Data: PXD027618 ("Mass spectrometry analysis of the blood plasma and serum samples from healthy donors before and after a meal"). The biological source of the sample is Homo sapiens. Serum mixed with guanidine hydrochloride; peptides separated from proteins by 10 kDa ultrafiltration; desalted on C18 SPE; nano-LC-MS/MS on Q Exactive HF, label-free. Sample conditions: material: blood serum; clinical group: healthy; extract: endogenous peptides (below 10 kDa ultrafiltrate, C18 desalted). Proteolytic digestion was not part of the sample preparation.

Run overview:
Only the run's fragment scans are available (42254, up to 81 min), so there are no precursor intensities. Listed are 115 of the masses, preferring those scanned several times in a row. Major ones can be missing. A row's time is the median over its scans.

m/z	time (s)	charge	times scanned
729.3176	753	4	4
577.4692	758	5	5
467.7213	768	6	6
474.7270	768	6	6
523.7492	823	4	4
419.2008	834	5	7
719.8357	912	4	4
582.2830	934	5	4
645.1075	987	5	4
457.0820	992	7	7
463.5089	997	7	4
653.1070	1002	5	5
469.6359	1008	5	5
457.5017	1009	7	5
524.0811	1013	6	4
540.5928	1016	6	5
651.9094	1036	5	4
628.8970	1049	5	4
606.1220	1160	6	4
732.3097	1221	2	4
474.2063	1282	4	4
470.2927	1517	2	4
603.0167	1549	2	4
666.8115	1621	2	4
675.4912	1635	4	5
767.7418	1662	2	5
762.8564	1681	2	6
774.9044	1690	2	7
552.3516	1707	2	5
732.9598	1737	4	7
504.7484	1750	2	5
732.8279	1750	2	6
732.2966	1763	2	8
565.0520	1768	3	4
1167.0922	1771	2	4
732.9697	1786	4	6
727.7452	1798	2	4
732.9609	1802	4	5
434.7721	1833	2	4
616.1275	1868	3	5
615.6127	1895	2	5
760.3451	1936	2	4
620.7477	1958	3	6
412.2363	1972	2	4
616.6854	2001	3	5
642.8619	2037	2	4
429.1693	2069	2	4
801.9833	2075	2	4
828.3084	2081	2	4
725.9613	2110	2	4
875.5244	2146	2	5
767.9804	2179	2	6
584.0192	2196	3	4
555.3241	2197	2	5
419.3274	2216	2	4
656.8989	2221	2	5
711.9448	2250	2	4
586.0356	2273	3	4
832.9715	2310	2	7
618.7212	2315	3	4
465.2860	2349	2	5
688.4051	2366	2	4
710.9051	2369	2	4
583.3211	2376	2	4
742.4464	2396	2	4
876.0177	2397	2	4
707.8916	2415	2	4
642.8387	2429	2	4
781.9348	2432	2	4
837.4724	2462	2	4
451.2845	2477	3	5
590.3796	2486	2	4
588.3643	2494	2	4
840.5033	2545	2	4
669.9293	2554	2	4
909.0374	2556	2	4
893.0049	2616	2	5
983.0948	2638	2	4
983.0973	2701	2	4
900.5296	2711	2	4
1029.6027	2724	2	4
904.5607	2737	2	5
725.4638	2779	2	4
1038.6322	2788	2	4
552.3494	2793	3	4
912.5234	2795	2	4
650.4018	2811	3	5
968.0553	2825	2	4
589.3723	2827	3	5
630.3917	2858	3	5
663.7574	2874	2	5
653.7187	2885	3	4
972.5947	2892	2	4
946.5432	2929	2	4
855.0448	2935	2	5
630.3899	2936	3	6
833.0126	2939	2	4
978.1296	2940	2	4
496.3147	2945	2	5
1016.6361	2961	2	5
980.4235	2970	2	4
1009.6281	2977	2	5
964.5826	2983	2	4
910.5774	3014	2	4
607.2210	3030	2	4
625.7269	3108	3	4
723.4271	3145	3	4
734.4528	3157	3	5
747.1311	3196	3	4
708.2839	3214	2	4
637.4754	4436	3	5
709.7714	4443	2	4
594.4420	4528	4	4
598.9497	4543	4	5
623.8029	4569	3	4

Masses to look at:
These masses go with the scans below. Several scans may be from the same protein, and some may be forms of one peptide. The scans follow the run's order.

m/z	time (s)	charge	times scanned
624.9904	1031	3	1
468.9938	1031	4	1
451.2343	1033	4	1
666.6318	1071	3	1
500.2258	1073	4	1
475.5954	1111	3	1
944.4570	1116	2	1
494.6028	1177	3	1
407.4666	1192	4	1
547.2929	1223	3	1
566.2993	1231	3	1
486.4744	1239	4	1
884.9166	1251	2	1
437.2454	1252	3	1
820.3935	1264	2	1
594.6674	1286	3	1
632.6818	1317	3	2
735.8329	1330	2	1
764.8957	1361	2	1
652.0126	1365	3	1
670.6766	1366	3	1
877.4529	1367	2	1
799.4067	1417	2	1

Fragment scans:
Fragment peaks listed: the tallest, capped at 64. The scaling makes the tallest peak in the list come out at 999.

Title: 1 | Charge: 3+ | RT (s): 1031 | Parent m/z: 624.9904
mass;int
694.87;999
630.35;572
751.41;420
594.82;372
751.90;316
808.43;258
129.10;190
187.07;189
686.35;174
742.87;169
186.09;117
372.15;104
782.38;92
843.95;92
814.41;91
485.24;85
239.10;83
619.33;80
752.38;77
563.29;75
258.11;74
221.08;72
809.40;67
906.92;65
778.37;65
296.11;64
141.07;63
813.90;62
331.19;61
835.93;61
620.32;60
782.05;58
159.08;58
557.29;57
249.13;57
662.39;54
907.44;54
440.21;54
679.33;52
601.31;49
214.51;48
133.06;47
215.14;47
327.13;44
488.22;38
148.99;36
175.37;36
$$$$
Ranked matches: {"ADANLEAGNVKETRASRA": "90%"}
Protein: Fibrillin-1 (FBN1, P35555)
Peak labels: 159.08 -> a2; 186.09 -> internal AN; 187.07 -> b2; 258.11 -> b3; 331.19 -> y6^2+; 372.15 -> b4; 485.24 -> b5; 594.82 -> y11^2+; 601.31 -> y17^3+; 630.35 -> y12^2+; 686.35 -> y13-NH3^2+; 694.87 -> y13^2+; 751.41 -> y14^2+; 808.43 -> y15^2+; 814.41 -> b16^2+; 843.95 -> y16^2+

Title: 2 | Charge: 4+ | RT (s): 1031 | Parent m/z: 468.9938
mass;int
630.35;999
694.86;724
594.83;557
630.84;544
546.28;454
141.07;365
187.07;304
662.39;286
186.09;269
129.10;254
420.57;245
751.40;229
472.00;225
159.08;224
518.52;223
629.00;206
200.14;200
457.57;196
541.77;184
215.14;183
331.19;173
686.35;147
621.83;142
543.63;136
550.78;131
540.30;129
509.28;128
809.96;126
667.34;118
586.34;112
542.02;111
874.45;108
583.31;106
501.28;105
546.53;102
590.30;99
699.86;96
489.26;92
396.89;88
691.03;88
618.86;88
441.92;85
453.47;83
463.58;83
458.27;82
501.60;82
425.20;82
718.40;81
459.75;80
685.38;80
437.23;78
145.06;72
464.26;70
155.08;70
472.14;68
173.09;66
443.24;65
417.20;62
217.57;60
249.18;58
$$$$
The same neutral mass as scan 1, in a different charge state and at about the same time. Recurring here: scan 1's b2, y6^2+, y11^2+, y12^2+, y13^2+ and y14^2+.
Ranked matches: {"ADANLEAGNVKETRASRA": "90%"}
Protein: Fibrillin-1 (FBN1, P35555)
Peak labels: 159.08 -> a2; 187.07 -> b2; 331.19 -> y6^2+; 396.89 -> y11^3+; 420.57 -> y12^3+; 459.75 -> y8^2+; 463.58 -> y13^3+; 501.28 -> y14^3+; 509.28 -> y9^2+; 594.83 -> y11^2+; 621.83 -> y12-NH3^2+; 630.35 -> y12^2+; 686.35 -> y13-NH3^2+; 694.86 -> y13^2+; 751.40 -> y14^2+

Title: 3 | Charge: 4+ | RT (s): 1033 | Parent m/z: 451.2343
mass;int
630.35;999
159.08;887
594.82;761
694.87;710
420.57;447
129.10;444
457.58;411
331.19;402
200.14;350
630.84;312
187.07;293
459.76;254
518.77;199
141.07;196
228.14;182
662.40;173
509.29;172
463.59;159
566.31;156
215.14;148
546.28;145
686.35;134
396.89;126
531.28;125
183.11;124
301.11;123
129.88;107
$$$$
Against scan 2, the neutral mass is about 71.04 Da lighter. The peaks in common include scan 2's y6^2+, y8^2+, y9^2+, y11^2+, y11^3+, y12^2+, y12^3+ and y13^2+.
Ranked matches: {"DANLEAGNVKETRASRA": "99%"}
Protein: Fibrillin-1 (FBN1, P35555)
Peak labels: 159.08 -> a2; 187.07 -> b2; 200.14 -> internal NL-CO; 228.14 -> internal NL; 301.11 -> b3; 331.19 -> y6^2+; 396.89 -> y11^3+; 420.57 -> y12^3+; 459.76 -> y8^2+; 509.29 -> y9^2+; 566.31 -> y10^2+; 594.82 -> y11^2+; 630.35 -> y12^2+; 686.35 -> y13-NH3^2+; 694.87 -> y13^2+

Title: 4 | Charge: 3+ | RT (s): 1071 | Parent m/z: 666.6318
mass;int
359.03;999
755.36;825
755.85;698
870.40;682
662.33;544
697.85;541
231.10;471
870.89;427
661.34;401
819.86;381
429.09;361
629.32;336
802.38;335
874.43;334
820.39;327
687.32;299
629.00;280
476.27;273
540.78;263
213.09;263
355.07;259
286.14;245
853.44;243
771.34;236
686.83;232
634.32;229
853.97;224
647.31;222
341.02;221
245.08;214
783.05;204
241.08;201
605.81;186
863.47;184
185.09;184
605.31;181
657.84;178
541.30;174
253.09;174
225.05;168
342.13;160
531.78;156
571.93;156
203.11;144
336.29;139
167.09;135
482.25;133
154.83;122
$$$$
Ranked matches: {"EETEDANEEAPLRDRSH": "99%"}
Protein: Sarcalumenin (SRL, Q86TD4)
Peak labels: 231.10 -> a2; 241.08 -> b2-H2O; 342.13 -> b3-H2O; 476.27 -> y8^2+; 531.78 -> y9-H2O^2+; 540.78 -> y9^2+; 605.31 -> y10^2+; 662.33 -> y11^2+; 697.85 -> y12^2+; 755.36 -> y13^2+; 819.86 -> y14^2+; 863.47 -> y7-NH3; 870.40 -> y15^2+

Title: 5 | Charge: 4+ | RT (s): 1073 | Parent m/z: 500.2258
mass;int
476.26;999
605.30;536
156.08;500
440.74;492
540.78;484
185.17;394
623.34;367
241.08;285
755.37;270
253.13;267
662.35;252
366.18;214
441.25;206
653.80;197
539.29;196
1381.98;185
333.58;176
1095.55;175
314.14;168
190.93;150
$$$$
The same neutral mass as scan 4, in a different charge state and at about the same time. The peaks in common include that scan's y8^2+, y9^2+ and y13^2+.
Ranked matches: {"EETEDANEEAPLRDRSH": "90%"}
Protein: Sarcalumenin (SRL, Q86TD4)
Peak labels: 156.08 -> y1; 241.08 -> b2-H2O; 440.74 -> y7^2+; 476.26 -> y8^2+; 540.78 -> y9^2+; 605.30 -> y10^2+; 653.80 -> y11-NH3^2+; 755.37 -> y13^2+

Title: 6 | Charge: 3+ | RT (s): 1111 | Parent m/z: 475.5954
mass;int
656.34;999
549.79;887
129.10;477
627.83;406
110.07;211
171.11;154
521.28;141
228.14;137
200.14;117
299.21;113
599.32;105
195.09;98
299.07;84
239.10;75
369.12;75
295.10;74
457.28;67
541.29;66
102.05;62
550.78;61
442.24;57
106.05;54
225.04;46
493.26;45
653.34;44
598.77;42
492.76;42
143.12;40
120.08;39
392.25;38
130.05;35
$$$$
Ranked matches: {"IGGVGGTGGVGNRAPR": "99%"}
Protein: Multimerin-1 (MMRN1, Q13201)
Peak labels: 143.12 -> a2; 171.11 -> b2; 200.14 -> a3; 228.14 -> b3; 442.24 -> y9^2+; 492.76 -> y10^2+; 493.26 -> y10^2+ iso1; 521.28 -> y11^2+; 549.79 -> y12^2+; 599.32 -> b8; 627.83 -> y14^2+; 653.34 -> y6-NH3; 656.34 -> b9

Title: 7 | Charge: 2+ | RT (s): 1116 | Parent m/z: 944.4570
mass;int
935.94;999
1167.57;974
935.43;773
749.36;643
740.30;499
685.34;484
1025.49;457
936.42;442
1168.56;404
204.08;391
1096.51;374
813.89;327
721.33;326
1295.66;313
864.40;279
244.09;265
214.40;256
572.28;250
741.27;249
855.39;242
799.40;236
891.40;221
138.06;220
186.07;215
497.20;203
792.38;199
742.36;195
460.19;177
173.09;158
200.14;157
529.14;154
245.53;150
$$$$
Ranked matches: {"ESRAQLGGPEAAKSDETAA": "90%"}
Protein: Heat shock protein beta-1 (HSPB1, P04792)
Peak labels: 173.09 -> internal TA; 200.14 -> internal AK; 572.28 -> b5; 685.34 -> b6; 721.33 -> y7; 742.36 -> b7; 749.36 -> b15^2+; 792.38 -> y8; 799.40 -> b8; 813.89 -> b16^2+; 855.39 -> b17-H2O^2+; 864.40 -> b17^2+; 891.40 -> b18-NH3^2+; 935.43 -> prec-H2O^2+; 935.94 -> prec-NH3^2+; 1025.49 -> b10; 1167.57 -> b12; 1295.66 -> b13

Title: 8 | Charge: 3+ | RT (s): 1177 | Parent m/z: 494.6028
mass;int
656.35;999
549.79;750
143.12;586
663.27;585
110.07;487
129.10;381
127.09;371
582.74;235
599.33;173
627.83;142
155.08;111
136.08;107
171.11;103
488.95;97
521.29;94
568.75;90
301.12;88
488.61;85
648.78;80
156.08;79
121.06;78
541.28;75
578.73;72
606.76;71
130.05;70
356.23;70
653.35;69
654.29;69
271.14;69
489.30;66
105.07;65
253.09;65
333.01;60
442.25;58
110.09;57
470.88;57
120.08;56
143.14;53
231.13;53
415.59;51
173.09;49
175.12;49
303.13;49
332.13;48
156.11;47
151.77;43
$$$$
Against scan 6, this peptide measures about 57.02 Da heavier. Shared peaks include scan 6's y9^2+, y11^2+, y12^2+ and y14^2+. Shifted by that mass: that scan's b8 to 656.35 (b9 here).
Ranked matches: {"GIGGVGGTGGVGNRAPR": "99%"}
Protein: Multimerin-1 (MMRN1, Q13201)
Peak labels: 143.12 -> a2; 171.11 -> b2; 175.12 -> y1; 271.14 -> internal VGN; 442.25 -> y9^2+; 488.61 -> prec-H2O^3+; 521.29 -> y11^2+; 541.28 -> y12-NH3^2+; 549.79 -> y12^2+; 599.33 -> y13^2+; 627.83 -> y14^2+; 653.35 -> y6-NH3; 656.35 -> b9

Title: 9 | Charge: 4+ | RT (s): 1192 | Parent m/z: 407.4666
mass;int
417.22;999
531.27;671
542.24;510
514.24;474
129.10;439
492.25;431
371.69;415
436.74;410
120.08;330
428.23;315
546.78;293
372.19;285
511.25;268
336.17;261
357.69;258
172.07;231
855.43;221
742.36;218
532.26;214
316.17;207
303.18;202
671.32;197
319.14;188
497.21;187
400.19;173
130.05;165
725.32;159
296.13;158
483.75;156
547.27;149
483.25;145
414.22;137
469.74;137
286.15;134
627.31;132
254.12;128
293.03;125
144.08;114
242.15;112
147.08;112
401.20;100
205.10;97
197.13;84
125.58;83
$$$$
Ranked matches: {"NGFKSHALQLNNRQ": "99%"}
Protein: Complement C4-A (C4A, P0C0L4) (or a close relative)
Peak labels: 120.08 -> immonium F; 130.05 -> y1-NH3; 144.08 -> a2; 147.08 -> y1; 172.07 -> b2; 205.10 -> internal GF; 242.15 -> internal LQ; 286.15 -> y2-NH3; 303.18 -> y2; 319.14 -> b3; 336.17 -> b6^2+; 371.69 -> b7^2+; 400.19 -> y3-NH3; 417.22 -> y3; 428.23 -> b8^2+; 483.25 -> b9-H2O^2+; 483.75 -> b9-NH3^2+; 492.25 -> b9^2+; 514.24 -> y4-NH3; 531.27 -> y4; 627.31 -> y5-NH3; 671.32 -> b6; 725.32 -> b7-NH3; 742.36 -> b7; 855.43 -> b8

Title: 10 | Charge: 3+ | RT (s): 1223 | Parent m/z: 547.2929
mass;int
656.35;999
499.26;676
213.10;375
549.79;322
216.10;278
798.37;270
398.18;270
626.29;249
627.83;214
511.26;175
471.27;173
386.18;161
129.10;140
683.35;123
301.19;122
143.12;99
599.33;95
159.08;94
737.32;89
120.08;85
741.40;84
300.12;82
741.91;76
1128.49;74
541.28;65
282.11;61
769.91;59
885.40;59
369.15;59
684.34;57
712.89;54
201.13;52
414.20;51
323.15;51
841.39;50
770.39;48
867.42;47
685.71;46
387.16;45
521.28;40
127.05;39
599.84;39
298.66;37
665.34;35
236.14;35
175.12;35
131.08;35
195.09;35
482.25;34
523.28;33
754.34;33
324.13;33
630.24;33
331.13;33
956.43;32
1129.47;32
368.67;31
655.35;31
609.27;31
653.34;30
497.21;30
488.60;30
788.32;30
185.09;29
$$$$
Relative to scan 8, the neutral mass is about 158.07 Da heavier. Recurring here: scan 8's y1, y11^2+, y12^2+, y13^2+ and y14^2+.
Ranked matches: {"TGGIGGVGGTGGVGNRAPR": "99%"}
Protein: Multimerin-1 (MMRN1, Q13201)
Peak labels: 131.08 -> a2; 159.08 -> b2; 175.12 -> y1; 216.10 -> b3; 298.66 -> y5-NH3^2+; 521.28 -> y11^2+; 541.28 -> y12-NH3^2+; 549.79 -> y12^2+; 599.33 -> y13^2+; 627.83 -> y14^2+; 653.34 -> y6-NH3; 656.35 -> b9; 712.89 -> y16^2+; 741.40 -> y17^2+; 769.91 -> y18^2+
Further peaks fit a co-eluting peptide: DRNLPSDSQDLGQHG (3+), giving 213.10 -> y2; 386.18 -> b3; 398.18 -> y4; 499.26 -> b4; 511.26 -> y5; 626.29 -> y6; 754.34 -> y7; 798.37 -> b7; 885.40 -> b8; 1128.49 -> b10

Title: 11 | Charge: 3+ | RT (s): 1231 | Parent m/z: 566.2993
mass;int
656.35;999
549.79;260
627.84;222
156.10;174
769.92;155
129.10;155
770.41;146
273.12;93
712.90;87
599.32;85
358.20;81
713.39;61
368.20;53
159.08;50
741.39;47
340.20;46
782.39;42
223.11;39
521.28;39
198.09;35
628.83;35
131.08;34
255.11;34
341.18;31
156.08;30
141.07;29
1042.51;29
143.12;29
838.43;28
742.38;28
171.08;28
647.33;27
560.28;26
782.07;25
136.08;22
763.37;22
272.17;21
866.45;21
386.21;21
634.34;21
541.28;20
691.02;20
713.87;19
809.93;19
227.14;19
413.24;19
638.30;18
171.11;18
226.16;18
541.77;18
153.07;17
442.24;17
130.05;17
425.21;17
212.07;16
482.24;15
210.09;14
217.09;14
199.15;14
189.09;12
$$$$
Relative to scan 10, the neutral mass is about 57.02 Da heavier. The peaks in common include that scan's y11^2+, y12^2+, y14^2+, y16^2+, y17^2+ and y18^2+. Shifted by that mass: that scan's b3 to 273.12 (b4 here).
Ranked matches: {"GTGGIGGVGGTGGVGNRAPR": "90%"}
Protein: Multimerin-1 (MMRN1, Q13201)
Peak labels: 131.08 -> a2; 141.07 -> b2-H2O; 143.12 -> internal GI-CO; 159.08 -> b2; 171.11 -> internal GI; 198.09 -> b3-H2O; 255.11 -> b4-H2O; 272.17 -> y2; 273.12 -> b4; 368.20 -> b5-H2O; 386.21 -> b5; 425.21 -> b6-H2O; 442.24 -> y9^2+; 482.24 -> b7-H2O; 521.28 -> y11^2+; 541.28 -> y12-NH3^2+; 549.79 -> y12^2+; 599.32 -> b8; 627.84 -> y14^2+; 647.33 -> y15-H2O^2+; 656.35 -> b9; 712.90 -> y16^2+; 741.39 -> y17^2+; 769.92 -> y18^2+; 866.45 -> y9-NH3

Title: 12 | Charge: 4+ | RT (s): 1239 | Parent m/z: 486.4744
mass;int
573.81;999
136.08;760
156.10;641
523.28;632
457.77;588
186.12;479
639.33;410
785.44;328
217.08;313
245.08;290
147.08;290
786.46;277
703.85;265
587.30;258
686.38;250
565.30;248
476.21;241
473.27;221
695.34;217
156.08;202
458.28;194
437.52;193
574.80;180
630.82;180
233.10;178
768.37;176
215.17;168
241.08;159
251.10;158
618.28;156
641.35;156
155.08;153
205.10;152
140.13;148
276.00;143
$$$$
Ranked matches: {"YDEEEMTMQQAKRRQ": "99%"}
Protein: Desmoglein-3 (DSG3, P32926)
Peak labels: 136.08 -> immonium Y; 147.08 -> y1; 205.10 -> internal MT-CO; 217.08 -> internal DE-CO; 233.10 -> internal MT; 245.08 -> internal DE; 251.10 -> a2; 457.77 -> y7^2+; 523.28 -> y8^2+; 565.30 -> y9-NH3^2+; 573.81 -> y9^2+; 630.82 -> y10-NH3^2+; 639.33 -> y10^2+; 695.34 -> y11-NH3^2+; 703.85 -> y11^2+; 768.37 -> y12^2+; 786.46 -> y6

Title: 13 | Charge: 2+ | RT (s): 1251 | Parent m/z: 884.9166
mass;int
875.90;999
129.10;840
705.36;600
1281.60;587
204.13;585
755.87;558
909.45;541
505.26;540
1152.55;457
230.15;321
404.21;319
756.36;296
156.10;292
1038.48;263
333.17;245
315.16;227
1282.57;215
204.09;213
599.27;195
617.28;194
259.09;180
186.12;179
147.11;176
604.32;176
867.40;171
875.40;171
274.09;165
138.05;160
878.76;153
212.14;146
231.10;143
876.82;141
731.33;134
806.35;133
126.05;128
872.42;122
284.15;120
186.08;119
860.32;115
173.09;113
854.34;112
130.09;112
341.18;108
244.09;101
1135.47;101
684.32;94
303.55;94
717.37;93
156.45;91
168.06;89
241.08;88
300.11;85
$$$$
Ranked matches: {"EETKENEGFTVTAEGK": "99%"}
Protein: Complement C3 (C3, P01024)
Peak labels: 129.10 -> y1-H2O; 130.09 -> y1-NH3; 147.11 -> y1; 173.09 -> internal TA; 186.12 -> y2-H2O; 204.13 -> y2; 212.14 -> internal TK-H2O; 230.15 -> internal TK; 231.10 -> a2; 241.08 -> b2-H2O; 244.09 -> internal EN; 259.09 -> b2; 315.16 -> y3-H2O; 333.17 -> y3; 404.21 -> y4; 505.26 -> y5; 599.27 -> b5-H2O; 604.32 -> y6; 617.28 -> b5; 705.36 -> y7; 731.33 -> b6; 755.87 -> y14^2+; 875.90 -> prec-H2O^2+; 909.45 -> y9; 1152.55 -> y11; 1281.60 -> y12

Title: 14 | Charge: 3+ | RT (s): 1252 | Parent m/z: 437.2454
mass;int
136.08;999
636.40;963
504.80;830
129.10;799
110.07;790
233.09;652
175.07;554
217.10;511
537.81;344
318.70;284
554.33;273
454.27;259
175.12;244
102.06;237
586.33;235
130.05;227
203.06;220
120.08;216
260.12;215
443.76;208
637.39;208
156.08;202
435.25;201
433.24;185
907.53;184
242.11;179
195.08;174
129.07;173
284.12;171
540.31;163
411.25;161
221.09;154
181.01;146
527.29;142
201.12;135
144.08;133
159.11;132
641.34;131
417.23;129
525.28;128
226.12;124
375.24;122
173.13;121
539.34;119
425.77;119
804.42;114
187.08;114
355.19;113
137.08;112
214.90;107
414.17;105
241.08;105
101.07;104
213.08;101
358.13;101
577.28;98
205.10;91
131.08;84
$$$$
Ranked matches: {"DSVTGTLPKVHR": "99%"}
Protein: Plasma kallikrein (KLKB1, P03952)
Peak labels: 110.07 -> immonium H; 175.07 -> a2; 175.12 -> y1; 203.06 -> b2; 242.11 -> internal TGT-H2O; 260.12 -> internal TGT; 284.12 -> b3-H2O; 318.70 -> y5^2+; 375.24 -> y6^2+; 411.25 -> y3; 425.77 -> y7^2+; 454.27 -> y8^2+; 504.80 -> y9^2+; 539.34 -> y4; 554.33 -> y10^2+; 636.40 -> y5; 907.53 -> y8

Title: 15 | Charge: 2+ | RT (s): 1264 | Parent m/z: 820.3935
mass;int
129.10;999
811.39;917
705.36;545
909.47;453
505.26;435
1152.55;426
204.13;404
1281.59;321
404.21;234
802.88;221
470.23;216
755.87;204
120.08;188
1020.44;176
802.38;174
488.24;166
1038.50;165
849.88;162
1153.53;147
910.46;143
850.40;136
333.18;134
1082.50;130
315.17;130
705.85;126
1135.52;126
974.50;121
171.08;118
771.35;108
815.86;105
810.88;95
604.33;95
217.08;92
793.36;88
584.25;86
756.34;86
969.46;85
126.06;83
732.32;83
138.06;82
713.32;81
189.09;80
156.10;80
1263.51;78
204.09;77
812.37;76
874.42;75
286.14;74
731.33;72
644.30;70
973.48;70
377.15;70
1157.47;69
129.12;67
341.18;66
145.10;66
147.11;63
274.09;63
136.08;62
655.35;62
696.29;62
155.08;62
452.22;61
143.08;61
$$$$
Compared with scan 13, this peptide measures about 129.05 Da lighter. Shared peaks include that scan's y3, y4, y5, y6, y9, y11, y12 and y14^2+. Shifted by that mass: scan 13's b5 to 488.24 (b4 here).
Ranked matches: {"ETKENEGFTVTAEGK": "99%"}
Protein: Complement C3 (C3, P01024)
Peak labels: 120.08 -> immonium F; 129.10 -> y1-H2O; 147.11 -> y1; 204.13 -> y2; 315.17 -> y3-H2O; 333.18 -> y3; 341.18 -> b3-H2O; 404.21 -> y4; 470.23 -> b4-H2O; 488.24 -> b4; 505.26 -> y5; 604.33 -> y6; 705.36 -> y13^2+; 713.32 -> b6-H2O; 731.33 -> b6; 755.87 -> y14^2+; 811.39 -> prec-H2O^2+; 909.47 -> y9; 1038.50 -> y10; 1135.52 -> b10; 1152.55 -> y11; 1281.59 -> y12

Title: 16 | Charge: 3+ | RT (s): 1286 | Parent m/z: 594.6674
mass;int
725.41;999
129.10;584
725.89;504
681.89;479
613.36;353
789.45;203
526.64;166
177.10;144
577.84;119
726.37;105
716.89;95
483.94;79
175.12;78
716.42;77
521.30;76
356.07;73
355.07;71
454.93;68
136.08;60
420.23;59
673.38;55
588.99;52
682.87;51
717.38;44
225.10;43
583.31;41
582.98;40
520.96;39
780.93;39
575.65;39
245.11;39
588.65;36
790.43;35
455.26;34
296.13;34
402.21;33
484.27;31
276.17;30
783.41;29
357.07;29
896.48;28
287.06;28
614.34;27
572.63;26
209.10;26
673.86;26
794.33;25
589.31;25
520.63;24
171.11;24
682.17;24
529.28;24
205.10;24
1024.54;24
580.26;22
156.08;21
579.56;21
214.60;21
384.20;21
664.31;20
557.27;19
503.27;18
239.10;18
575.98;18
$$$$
Ranked matches: {"GFKSHALQLNNRQIR": "99%"}
Protein: Complement C4-A (C4A, P0C0L4) (or a close relative)
Peak labels: 175.12 -> y1; 177.10 -> a2; 205.10 -> b2; 209.10 -> internal HA; 225.10 -> internal SH; 276.17 -> internal FK; 296.13 -> internal SHA; 402.21 -> b4-H2O; 420.23 -> b4; 483.94 -> y12^3+; 521.30 -> y8^2+; 526.64 -> y13^3+; 557.27 -> b5; 577.84 -> y9^2+; 588.99 -> prec-NH3^3+; 613.36 -> y10^2+; 673.38 -> y11-NH3^2+; 681.89 -> y11^2+; 716.89 -> y12-NH3^2+; 725.41 -> y12^2+; 780.93 -> y13-NH3^2+; 783.41 -> y6-NH3; 789.45 -> y13^2+

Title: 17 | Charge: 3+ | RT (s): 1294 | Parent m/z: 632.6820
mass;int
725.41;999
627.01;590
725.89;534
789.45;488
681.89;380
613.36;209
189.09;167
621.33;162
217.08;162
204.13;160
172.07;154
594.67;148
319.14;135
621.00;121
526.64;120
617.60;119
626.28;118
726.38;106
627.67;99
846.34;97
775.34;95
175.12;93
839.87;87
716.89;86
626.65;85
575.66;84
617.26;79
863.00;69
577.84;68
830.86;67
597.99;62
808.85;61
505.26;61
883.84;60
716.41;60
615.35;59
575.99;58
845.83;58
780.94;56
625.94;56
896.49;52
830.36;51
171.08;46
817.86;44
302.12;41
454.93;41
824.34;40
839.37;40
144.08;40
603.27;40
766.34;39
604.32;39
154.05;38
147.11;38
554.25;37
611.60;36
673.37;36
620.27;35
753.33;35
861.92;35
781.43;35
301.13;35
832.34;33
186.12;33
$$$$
Relative to scan 16, the neutral mass is about 114.04 Da heavier. The peaks in common include that scan's y1, y9^2+, y10^2+, y11^2+, y12^2+, y13^2+ and y13^3+. Shifted by that mass: that scan's b2 to 319.14 (b3 here).
Ranked matches: {"NGFKSHALQLNNRQIR": "90%"}
Protein: Complement C4-A (C4A, P0C0L4) (or a close relative)
Peak labels: 144.08 -> a2; 172.07 -> b2; 175.12 -> y1; 301.13 -> b3-H2O; 319.14 -> b3; 526.64 -> y13^3+; 575.66 -> y14^3+; 577.84 -> y9^2+; 594.67 -> y15^3+; 613.36 -> y10^2+; 627.01 -> prec-NH3^3+; 681.89 -> y11^2+; 716.89 -> y12-NH3^2+; 725.41 -> y12^2+; 780.94 -> y13-NH3^2+; 789.45 -> y13^2+; 863.00 -> y14^2+

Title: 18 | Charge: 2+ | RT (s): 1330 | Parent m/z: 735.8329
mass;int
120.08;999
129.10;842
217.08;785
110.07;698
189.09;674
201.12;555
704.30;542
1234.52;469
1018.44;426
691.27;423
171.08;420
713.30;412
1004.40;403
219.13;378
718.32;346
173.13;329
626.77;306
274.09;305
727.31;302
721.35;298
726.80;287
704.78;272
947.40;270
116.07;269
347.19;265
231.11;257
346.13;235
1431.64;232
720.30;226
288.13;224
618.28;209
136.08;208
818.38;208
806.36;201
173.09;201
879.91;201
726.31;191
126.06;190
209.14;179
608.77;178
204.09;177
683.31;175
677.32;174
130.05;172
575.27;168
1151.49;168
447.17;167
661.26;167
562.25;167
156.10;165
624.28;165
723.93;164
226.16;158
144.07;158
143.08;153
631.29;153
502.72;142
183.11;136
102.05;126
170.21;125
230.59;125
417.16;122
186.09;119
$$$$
Ranked matches: {"SEETKENEGFTVT": "99%"}
Protein: Complement C3 (C3, P01024)
Peak labels: 102.05 -> y1-H2O; 120.08 -> immonium F; 189.09 -> a2; 201.12 -> y2-H2O; 217.08 -> b2; 219.13 -> y2; 346.13 -> b3; 447.17 -> b4; 502.72 -> b9^2+; 575.27 -> b5; 626.77 -> b11^2+; 683.31 -> y12-H2O^2+; 704.30 -> b6; 727.31 -> prec-NH3^2+; 947.40 -> b8; 1004.40 -> b9; 1151.49 -> b10; 1234.52 -> b11-H2O

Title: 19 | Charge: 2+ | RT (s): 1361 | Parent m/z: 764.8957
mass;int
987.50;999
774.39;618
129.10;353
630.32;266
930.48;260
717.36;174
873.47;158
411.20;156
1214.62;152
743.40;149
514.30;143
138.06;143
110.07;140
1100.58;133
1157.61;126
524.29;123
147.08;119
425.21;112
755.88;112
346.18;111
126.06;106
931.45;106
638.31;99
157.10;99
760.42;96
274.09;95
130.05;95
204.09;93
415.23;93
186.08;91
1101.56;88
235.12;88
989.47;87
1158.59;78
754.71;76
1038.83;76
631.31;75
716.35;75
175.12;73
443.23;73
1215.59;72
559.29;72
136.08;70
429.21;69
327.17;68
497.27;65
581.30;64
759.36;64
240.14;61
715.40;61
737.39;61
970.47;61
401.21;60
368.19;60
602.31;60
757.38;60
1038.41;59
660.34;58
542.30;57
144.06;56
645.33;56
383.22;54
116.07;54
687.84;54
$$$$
Ranked matches: {"VGGTGGIGGVGGTGGVGNR": "99%"}
Protein: Multimerin-1 (MMRN1, Q13201)
Peak labels: 129.10 -> a2; 157.10 -> b2; 175.12 -> y1; 346.18 -> y3; 411.20 -> b6-H2O; 429.21 -> b6; 514.30 -> a7; 524.29 -> b7-H2O; 542.30 -> b7; 559.29 -> y6; 581.30 -> b8-H2O; 660.34 -> y7; 717.36 -> y8; 737.39 -> b10-H2O; 755.88 -> prec-H2O^2+; 774.39 -> y9; 873.47 -> y10; 930.48 -> y11; 970.47 -> y12-NH3; 987.50 -> y12; 1100.58 -> y13; 1157.61 -> y14; 1214.62 -> y15

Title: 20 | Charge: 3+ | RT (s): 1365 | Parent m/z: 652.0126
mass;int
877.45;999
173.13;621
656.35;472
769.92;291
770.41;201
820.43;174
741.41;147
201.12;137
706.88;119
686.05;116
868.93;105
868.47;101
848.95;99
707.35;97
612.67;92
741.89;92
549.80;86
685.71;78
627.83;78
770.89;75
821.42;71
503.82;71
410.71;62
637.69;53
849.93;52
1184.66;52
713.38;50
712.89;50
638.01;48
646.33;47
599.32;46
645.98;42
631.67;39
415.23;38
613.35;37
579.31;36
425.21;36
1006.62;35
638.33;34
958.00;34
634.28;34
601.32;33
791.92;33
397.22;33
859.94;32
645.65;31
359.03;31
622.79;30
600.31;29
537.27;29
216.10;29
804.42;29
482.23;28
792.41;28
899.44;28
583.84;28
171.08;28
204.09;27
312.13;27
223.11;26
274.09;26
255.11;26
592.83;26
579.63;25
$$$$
Relative to scan 11, the neutral mass is about 257.14 Da heavier. Recurring here: that scan's y12^2+, y14^2+, y16^2+, y17^2+ and y18^2+.
Ranked matches: {"TVGGTGGIGGVGGTGGVGNRAPR": "99%"}
Protein: Multimerin-1 (MMRN1, Q13201)
Peak labels: 173.13 -> a2; 201.12 -> b2; 216.10 -> internal GGT; 549.80 -> y12^2+; 599.32 -> y13^2+; 613.35 -> y5; 627.83 -> y14^2+; 646.33 -> prec-NH3^3+; 656.35 -> y15^2+; 712.89 -> y16^2+; 741.41 -> y17^2+; 769.92 -> y18^2+; 820.43 -> y19^2+; 848.95 -> y20^2+; 868.47 -> y21-H2O^2+; 868.93 -> y21-NH3^2+; 877.45 -> y21^2+

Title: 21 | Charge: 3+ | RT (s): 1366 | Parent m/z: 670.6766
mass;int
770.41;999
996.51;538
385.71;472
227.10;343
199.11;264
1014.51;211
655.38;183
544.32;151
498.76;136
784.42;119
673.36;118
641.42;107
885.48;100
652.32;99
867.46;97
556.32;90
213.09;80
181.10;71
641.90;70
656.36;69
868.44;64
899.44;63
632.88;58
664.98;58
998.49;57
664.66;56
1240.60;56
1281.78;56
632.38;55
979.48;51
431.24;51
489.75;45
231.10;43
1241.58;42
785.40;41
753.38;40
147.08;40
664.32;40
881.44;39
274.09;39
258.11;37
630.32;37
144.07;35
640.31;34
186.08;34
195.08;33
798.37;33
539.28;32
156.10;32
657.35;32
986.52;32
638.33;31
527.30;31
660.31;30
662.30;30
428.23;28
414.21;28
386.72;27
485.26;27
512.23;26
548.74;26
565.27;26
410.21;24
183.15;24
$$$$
Ranked matches: {"KVEQAVETEPEPELRQQ": "99%"}
Protein: Apolipoprotein E (APOE, P02649)
Peak labels: 147.08 -> y1; 199.11 -> internal EP-CO; 213.09 -> internal ET-H2O; 227.10 -> internal EP; 231.10 -> internal ET; 258.11 -> y2-NH3; 385.71 -> y6^2+; 414.21 -> y3-NH3; 431.24 -> y3; 489.75 -> y8-H2O^2+; 498.76 -> y8^2+; 527.30 -> y4-NH3; 539.28 -> b5-NH3; 544.32 -> y4; 655.38 -> b6; 664.66 -> prec-H2O^3+; 673.36 -> y5; 753.38 -> y6-NH3; 770.41 -> y6; 784.42 -> b7; 867.46 -> b8-H2O; 868.44 -> b15^2+; 881.44 -> y7-H2O; 885.48 -> b8; 899.44 -> y7; 979.48 -> y8-NH3; 986.52 -> a9; 996.51 -> y8; 1014.51 -> b9; 1240.60 -> b11

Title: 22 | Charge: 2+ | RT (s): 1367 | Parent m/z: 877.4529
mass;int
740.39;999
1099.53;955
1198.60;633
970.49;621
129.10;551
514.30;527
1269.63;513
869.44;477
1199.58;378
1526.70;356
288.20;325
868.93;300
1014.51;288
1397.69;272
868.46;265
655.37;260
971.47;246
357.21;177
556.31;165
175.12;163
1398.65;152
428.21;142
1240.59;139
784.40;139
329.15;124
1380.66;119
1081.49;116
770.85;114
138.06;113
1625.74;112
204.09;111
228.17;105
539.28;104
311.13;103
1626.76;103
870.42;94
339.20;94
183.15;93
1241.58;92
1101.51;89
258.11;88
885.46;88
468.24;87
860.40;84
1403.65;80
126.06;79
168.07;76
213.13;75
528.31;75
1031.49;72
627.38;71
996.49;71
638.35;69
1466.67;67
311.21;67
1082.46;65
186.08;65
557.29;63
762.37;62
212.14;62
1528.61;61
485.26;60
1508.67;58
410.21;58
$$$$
Compared with scan 21, the neutral mass is about 256.12 Da lighter. Recurring here: scan 21's b6, b8, b9 and b11. Moved by the same mass: scan 21's y3 to 175.12 (y1 here), y4 to 288.20 (y2 here), y6 to 514.30 (y4 here), y8 to 740.39 (y6 here).
Ranked matches: {"KVEQAVETEPEPELR": "99%"}
Protein: Apolipoprotein E (APOE, P02649)
Peak labels: 175.12 -> y1; 228.17 -> b2; 258.11 -> internal EQ; 288.20 -> y2; 311.13 -> internal EQA-H2O; 329.15 -> internal EQA; 339.20 -> b3-H2O; 357.21 -> b3; 428.21 -> internal VEQA; 468.24 -> b4-NH3; 514.30 -> y4; 528.31 -> a5; 539.28 -> b5-NH3; 556.31 -> b5; 627.38 -> a6; 638.35 -> b6-NH3; 655.37 -> b6; 740.39 -> y6; 868.46 -> prec-H2O^2+; 868.93 -> prec-NH3^2+; 869.44 -> y7; 885.46 -> b8; 970.49 -> y8; 1014.51 -> b9; 1099.53 -> y9; 1198.60 -> y10; 1240.59 -> b11; 1269.63 -> y11; 1380.66 -> y12-NH3; 1397.69 -> y12

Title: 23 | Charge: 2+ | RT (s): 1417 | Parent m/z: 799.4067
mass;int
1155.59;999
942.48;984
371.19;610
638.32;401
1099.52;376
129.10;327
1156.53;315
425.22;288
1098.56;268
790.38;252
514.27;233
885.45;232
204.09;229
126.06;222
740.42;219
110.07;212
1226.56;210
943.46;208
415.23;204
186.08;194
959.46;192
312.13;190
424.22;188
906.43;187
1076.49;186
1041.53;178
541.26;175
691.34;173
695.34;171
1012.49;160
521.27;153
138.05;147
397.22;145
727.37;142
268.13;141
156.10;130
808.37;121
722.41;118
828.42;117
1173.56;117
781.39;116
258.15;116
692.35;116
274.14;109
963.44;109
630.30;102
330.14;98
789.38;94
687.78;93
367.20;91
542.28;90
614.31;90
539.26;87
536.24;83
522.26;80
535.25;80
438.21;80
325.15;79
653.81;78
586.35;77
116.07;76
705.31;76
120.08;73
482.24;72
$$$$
Ranked matches: {"GGTGGIGGVGGTGGVGNRAP": "90%"}
Protein: Multimerin-1 (MMRN1, Q13201)
Peak labels: 116.07 -> y1; 312.13 -> b5-H2O; 330.14 -> b5; 425.22 -> b6-H2O; 482.24 -> b7-H2O; 514.27 -> y5; 521.27 -> y12^2+; 539.26 -> b8-H2O; 541.26 -> y13-NH3^2+; 638.32 -> b9-H2O; 695.34 -> b10-H2O; 828.42 -> y9; 885.45 -> y10; 942.48 -> y11; 1041.53 -> y12; 1098.56 -> y13; 1155.59 -> y14

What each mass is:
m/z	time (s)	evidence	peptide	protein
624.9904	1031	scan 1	ADANLEAGNVKETRASRA	FBN1
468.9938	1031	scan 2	ADANLEAGNVKETRASRA	FBN1
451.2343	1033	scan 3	DANLEAGNVKETRASRA	FBN1
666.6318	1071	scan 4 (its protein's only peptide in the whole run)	EETEDANEEAPLRDRSH	SRL (rests on one peptide)
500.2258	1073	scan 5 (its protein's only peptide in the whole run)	EETEDANEEAPLRDRSH	SRL (rests on one peptide)
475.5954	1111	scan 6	IGGVGGTGGVGNRAPR	MMRN1
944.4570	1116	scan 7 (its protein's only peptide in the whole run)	ESRAQLGGPEAAKSDETAA	HSPB1 (rests on one peptide)
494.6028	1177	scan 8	GIGGVGGTGGVGNRAPR	MMRN1
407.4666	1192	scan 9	NGFKSHALQLNNRQ	C4A (or a close relative)
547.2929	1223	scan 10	TGGIGGVGGTGGVGNRAPR	MMRN1
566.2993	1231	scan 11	GTGGIGGVGGTGGVGNRAPR	MMRN1
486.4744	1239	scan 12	YDEEEMTMQQAKRRQ	DSG3
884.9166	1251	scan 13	EETKENEGFTVTAEGK	C3
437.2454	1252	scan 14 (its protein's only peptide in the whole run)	DSVTGTLPKVHR	KLKB1 (rests on one peptide)
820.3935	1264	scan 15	ETKENEGFTVTAEGK	C3
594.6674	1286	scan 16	GFKSHALQLNNRQIR	C4A (or a close relative)
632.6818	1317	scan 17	NGFKSHALQLNNRQIR	C4A (or a close relative)
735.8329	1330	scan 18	SEETKENEGFTVT	C3
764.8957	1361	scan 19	VGGTGGIGGVGGTGGVGNR	MMRN1
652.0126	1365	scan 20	TVGGTGGIGGVGGTGGVGNRAPR	MMRN1
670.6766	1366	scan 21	KVEQAVETEPEPELRQQ	APOE
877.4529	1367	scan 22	KVEQAVETEPEPELR	APOE
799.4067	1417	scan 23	GGTGGIGGVGGTGGVGNRAP	MMRN1

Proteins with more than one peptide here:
- Scans 1, 2 and 3: 2 peptides of Fibrillin-1 (FBN1, P35555). These scans cover residues 25-42 of its 2871 residues.
- Scans 6, 8, 10, 11, 19, 20 and 23: 7 peptides of Multimerin-1 (MMRN1, Q13201). These scans cover residues 158-180 of its 1228 residues.
- Scans 9, 16 and 17: 3 peptides of Complement C4-A (C4A, P0C0L4). These scans cover residues 1337-1352 of its 1744 residues. Each could also come from a close relative.
- Scans 13, 15 and 18: 3 peptides of Complement C3 (C3, P01024). These scans cover residues 1321-1337 of its 1663 residues.
- Scans 21 and 22: 2 peptides of Apolipoprotein E (APOE, P02649). These scans cover residues 19-35 of its 317 residues.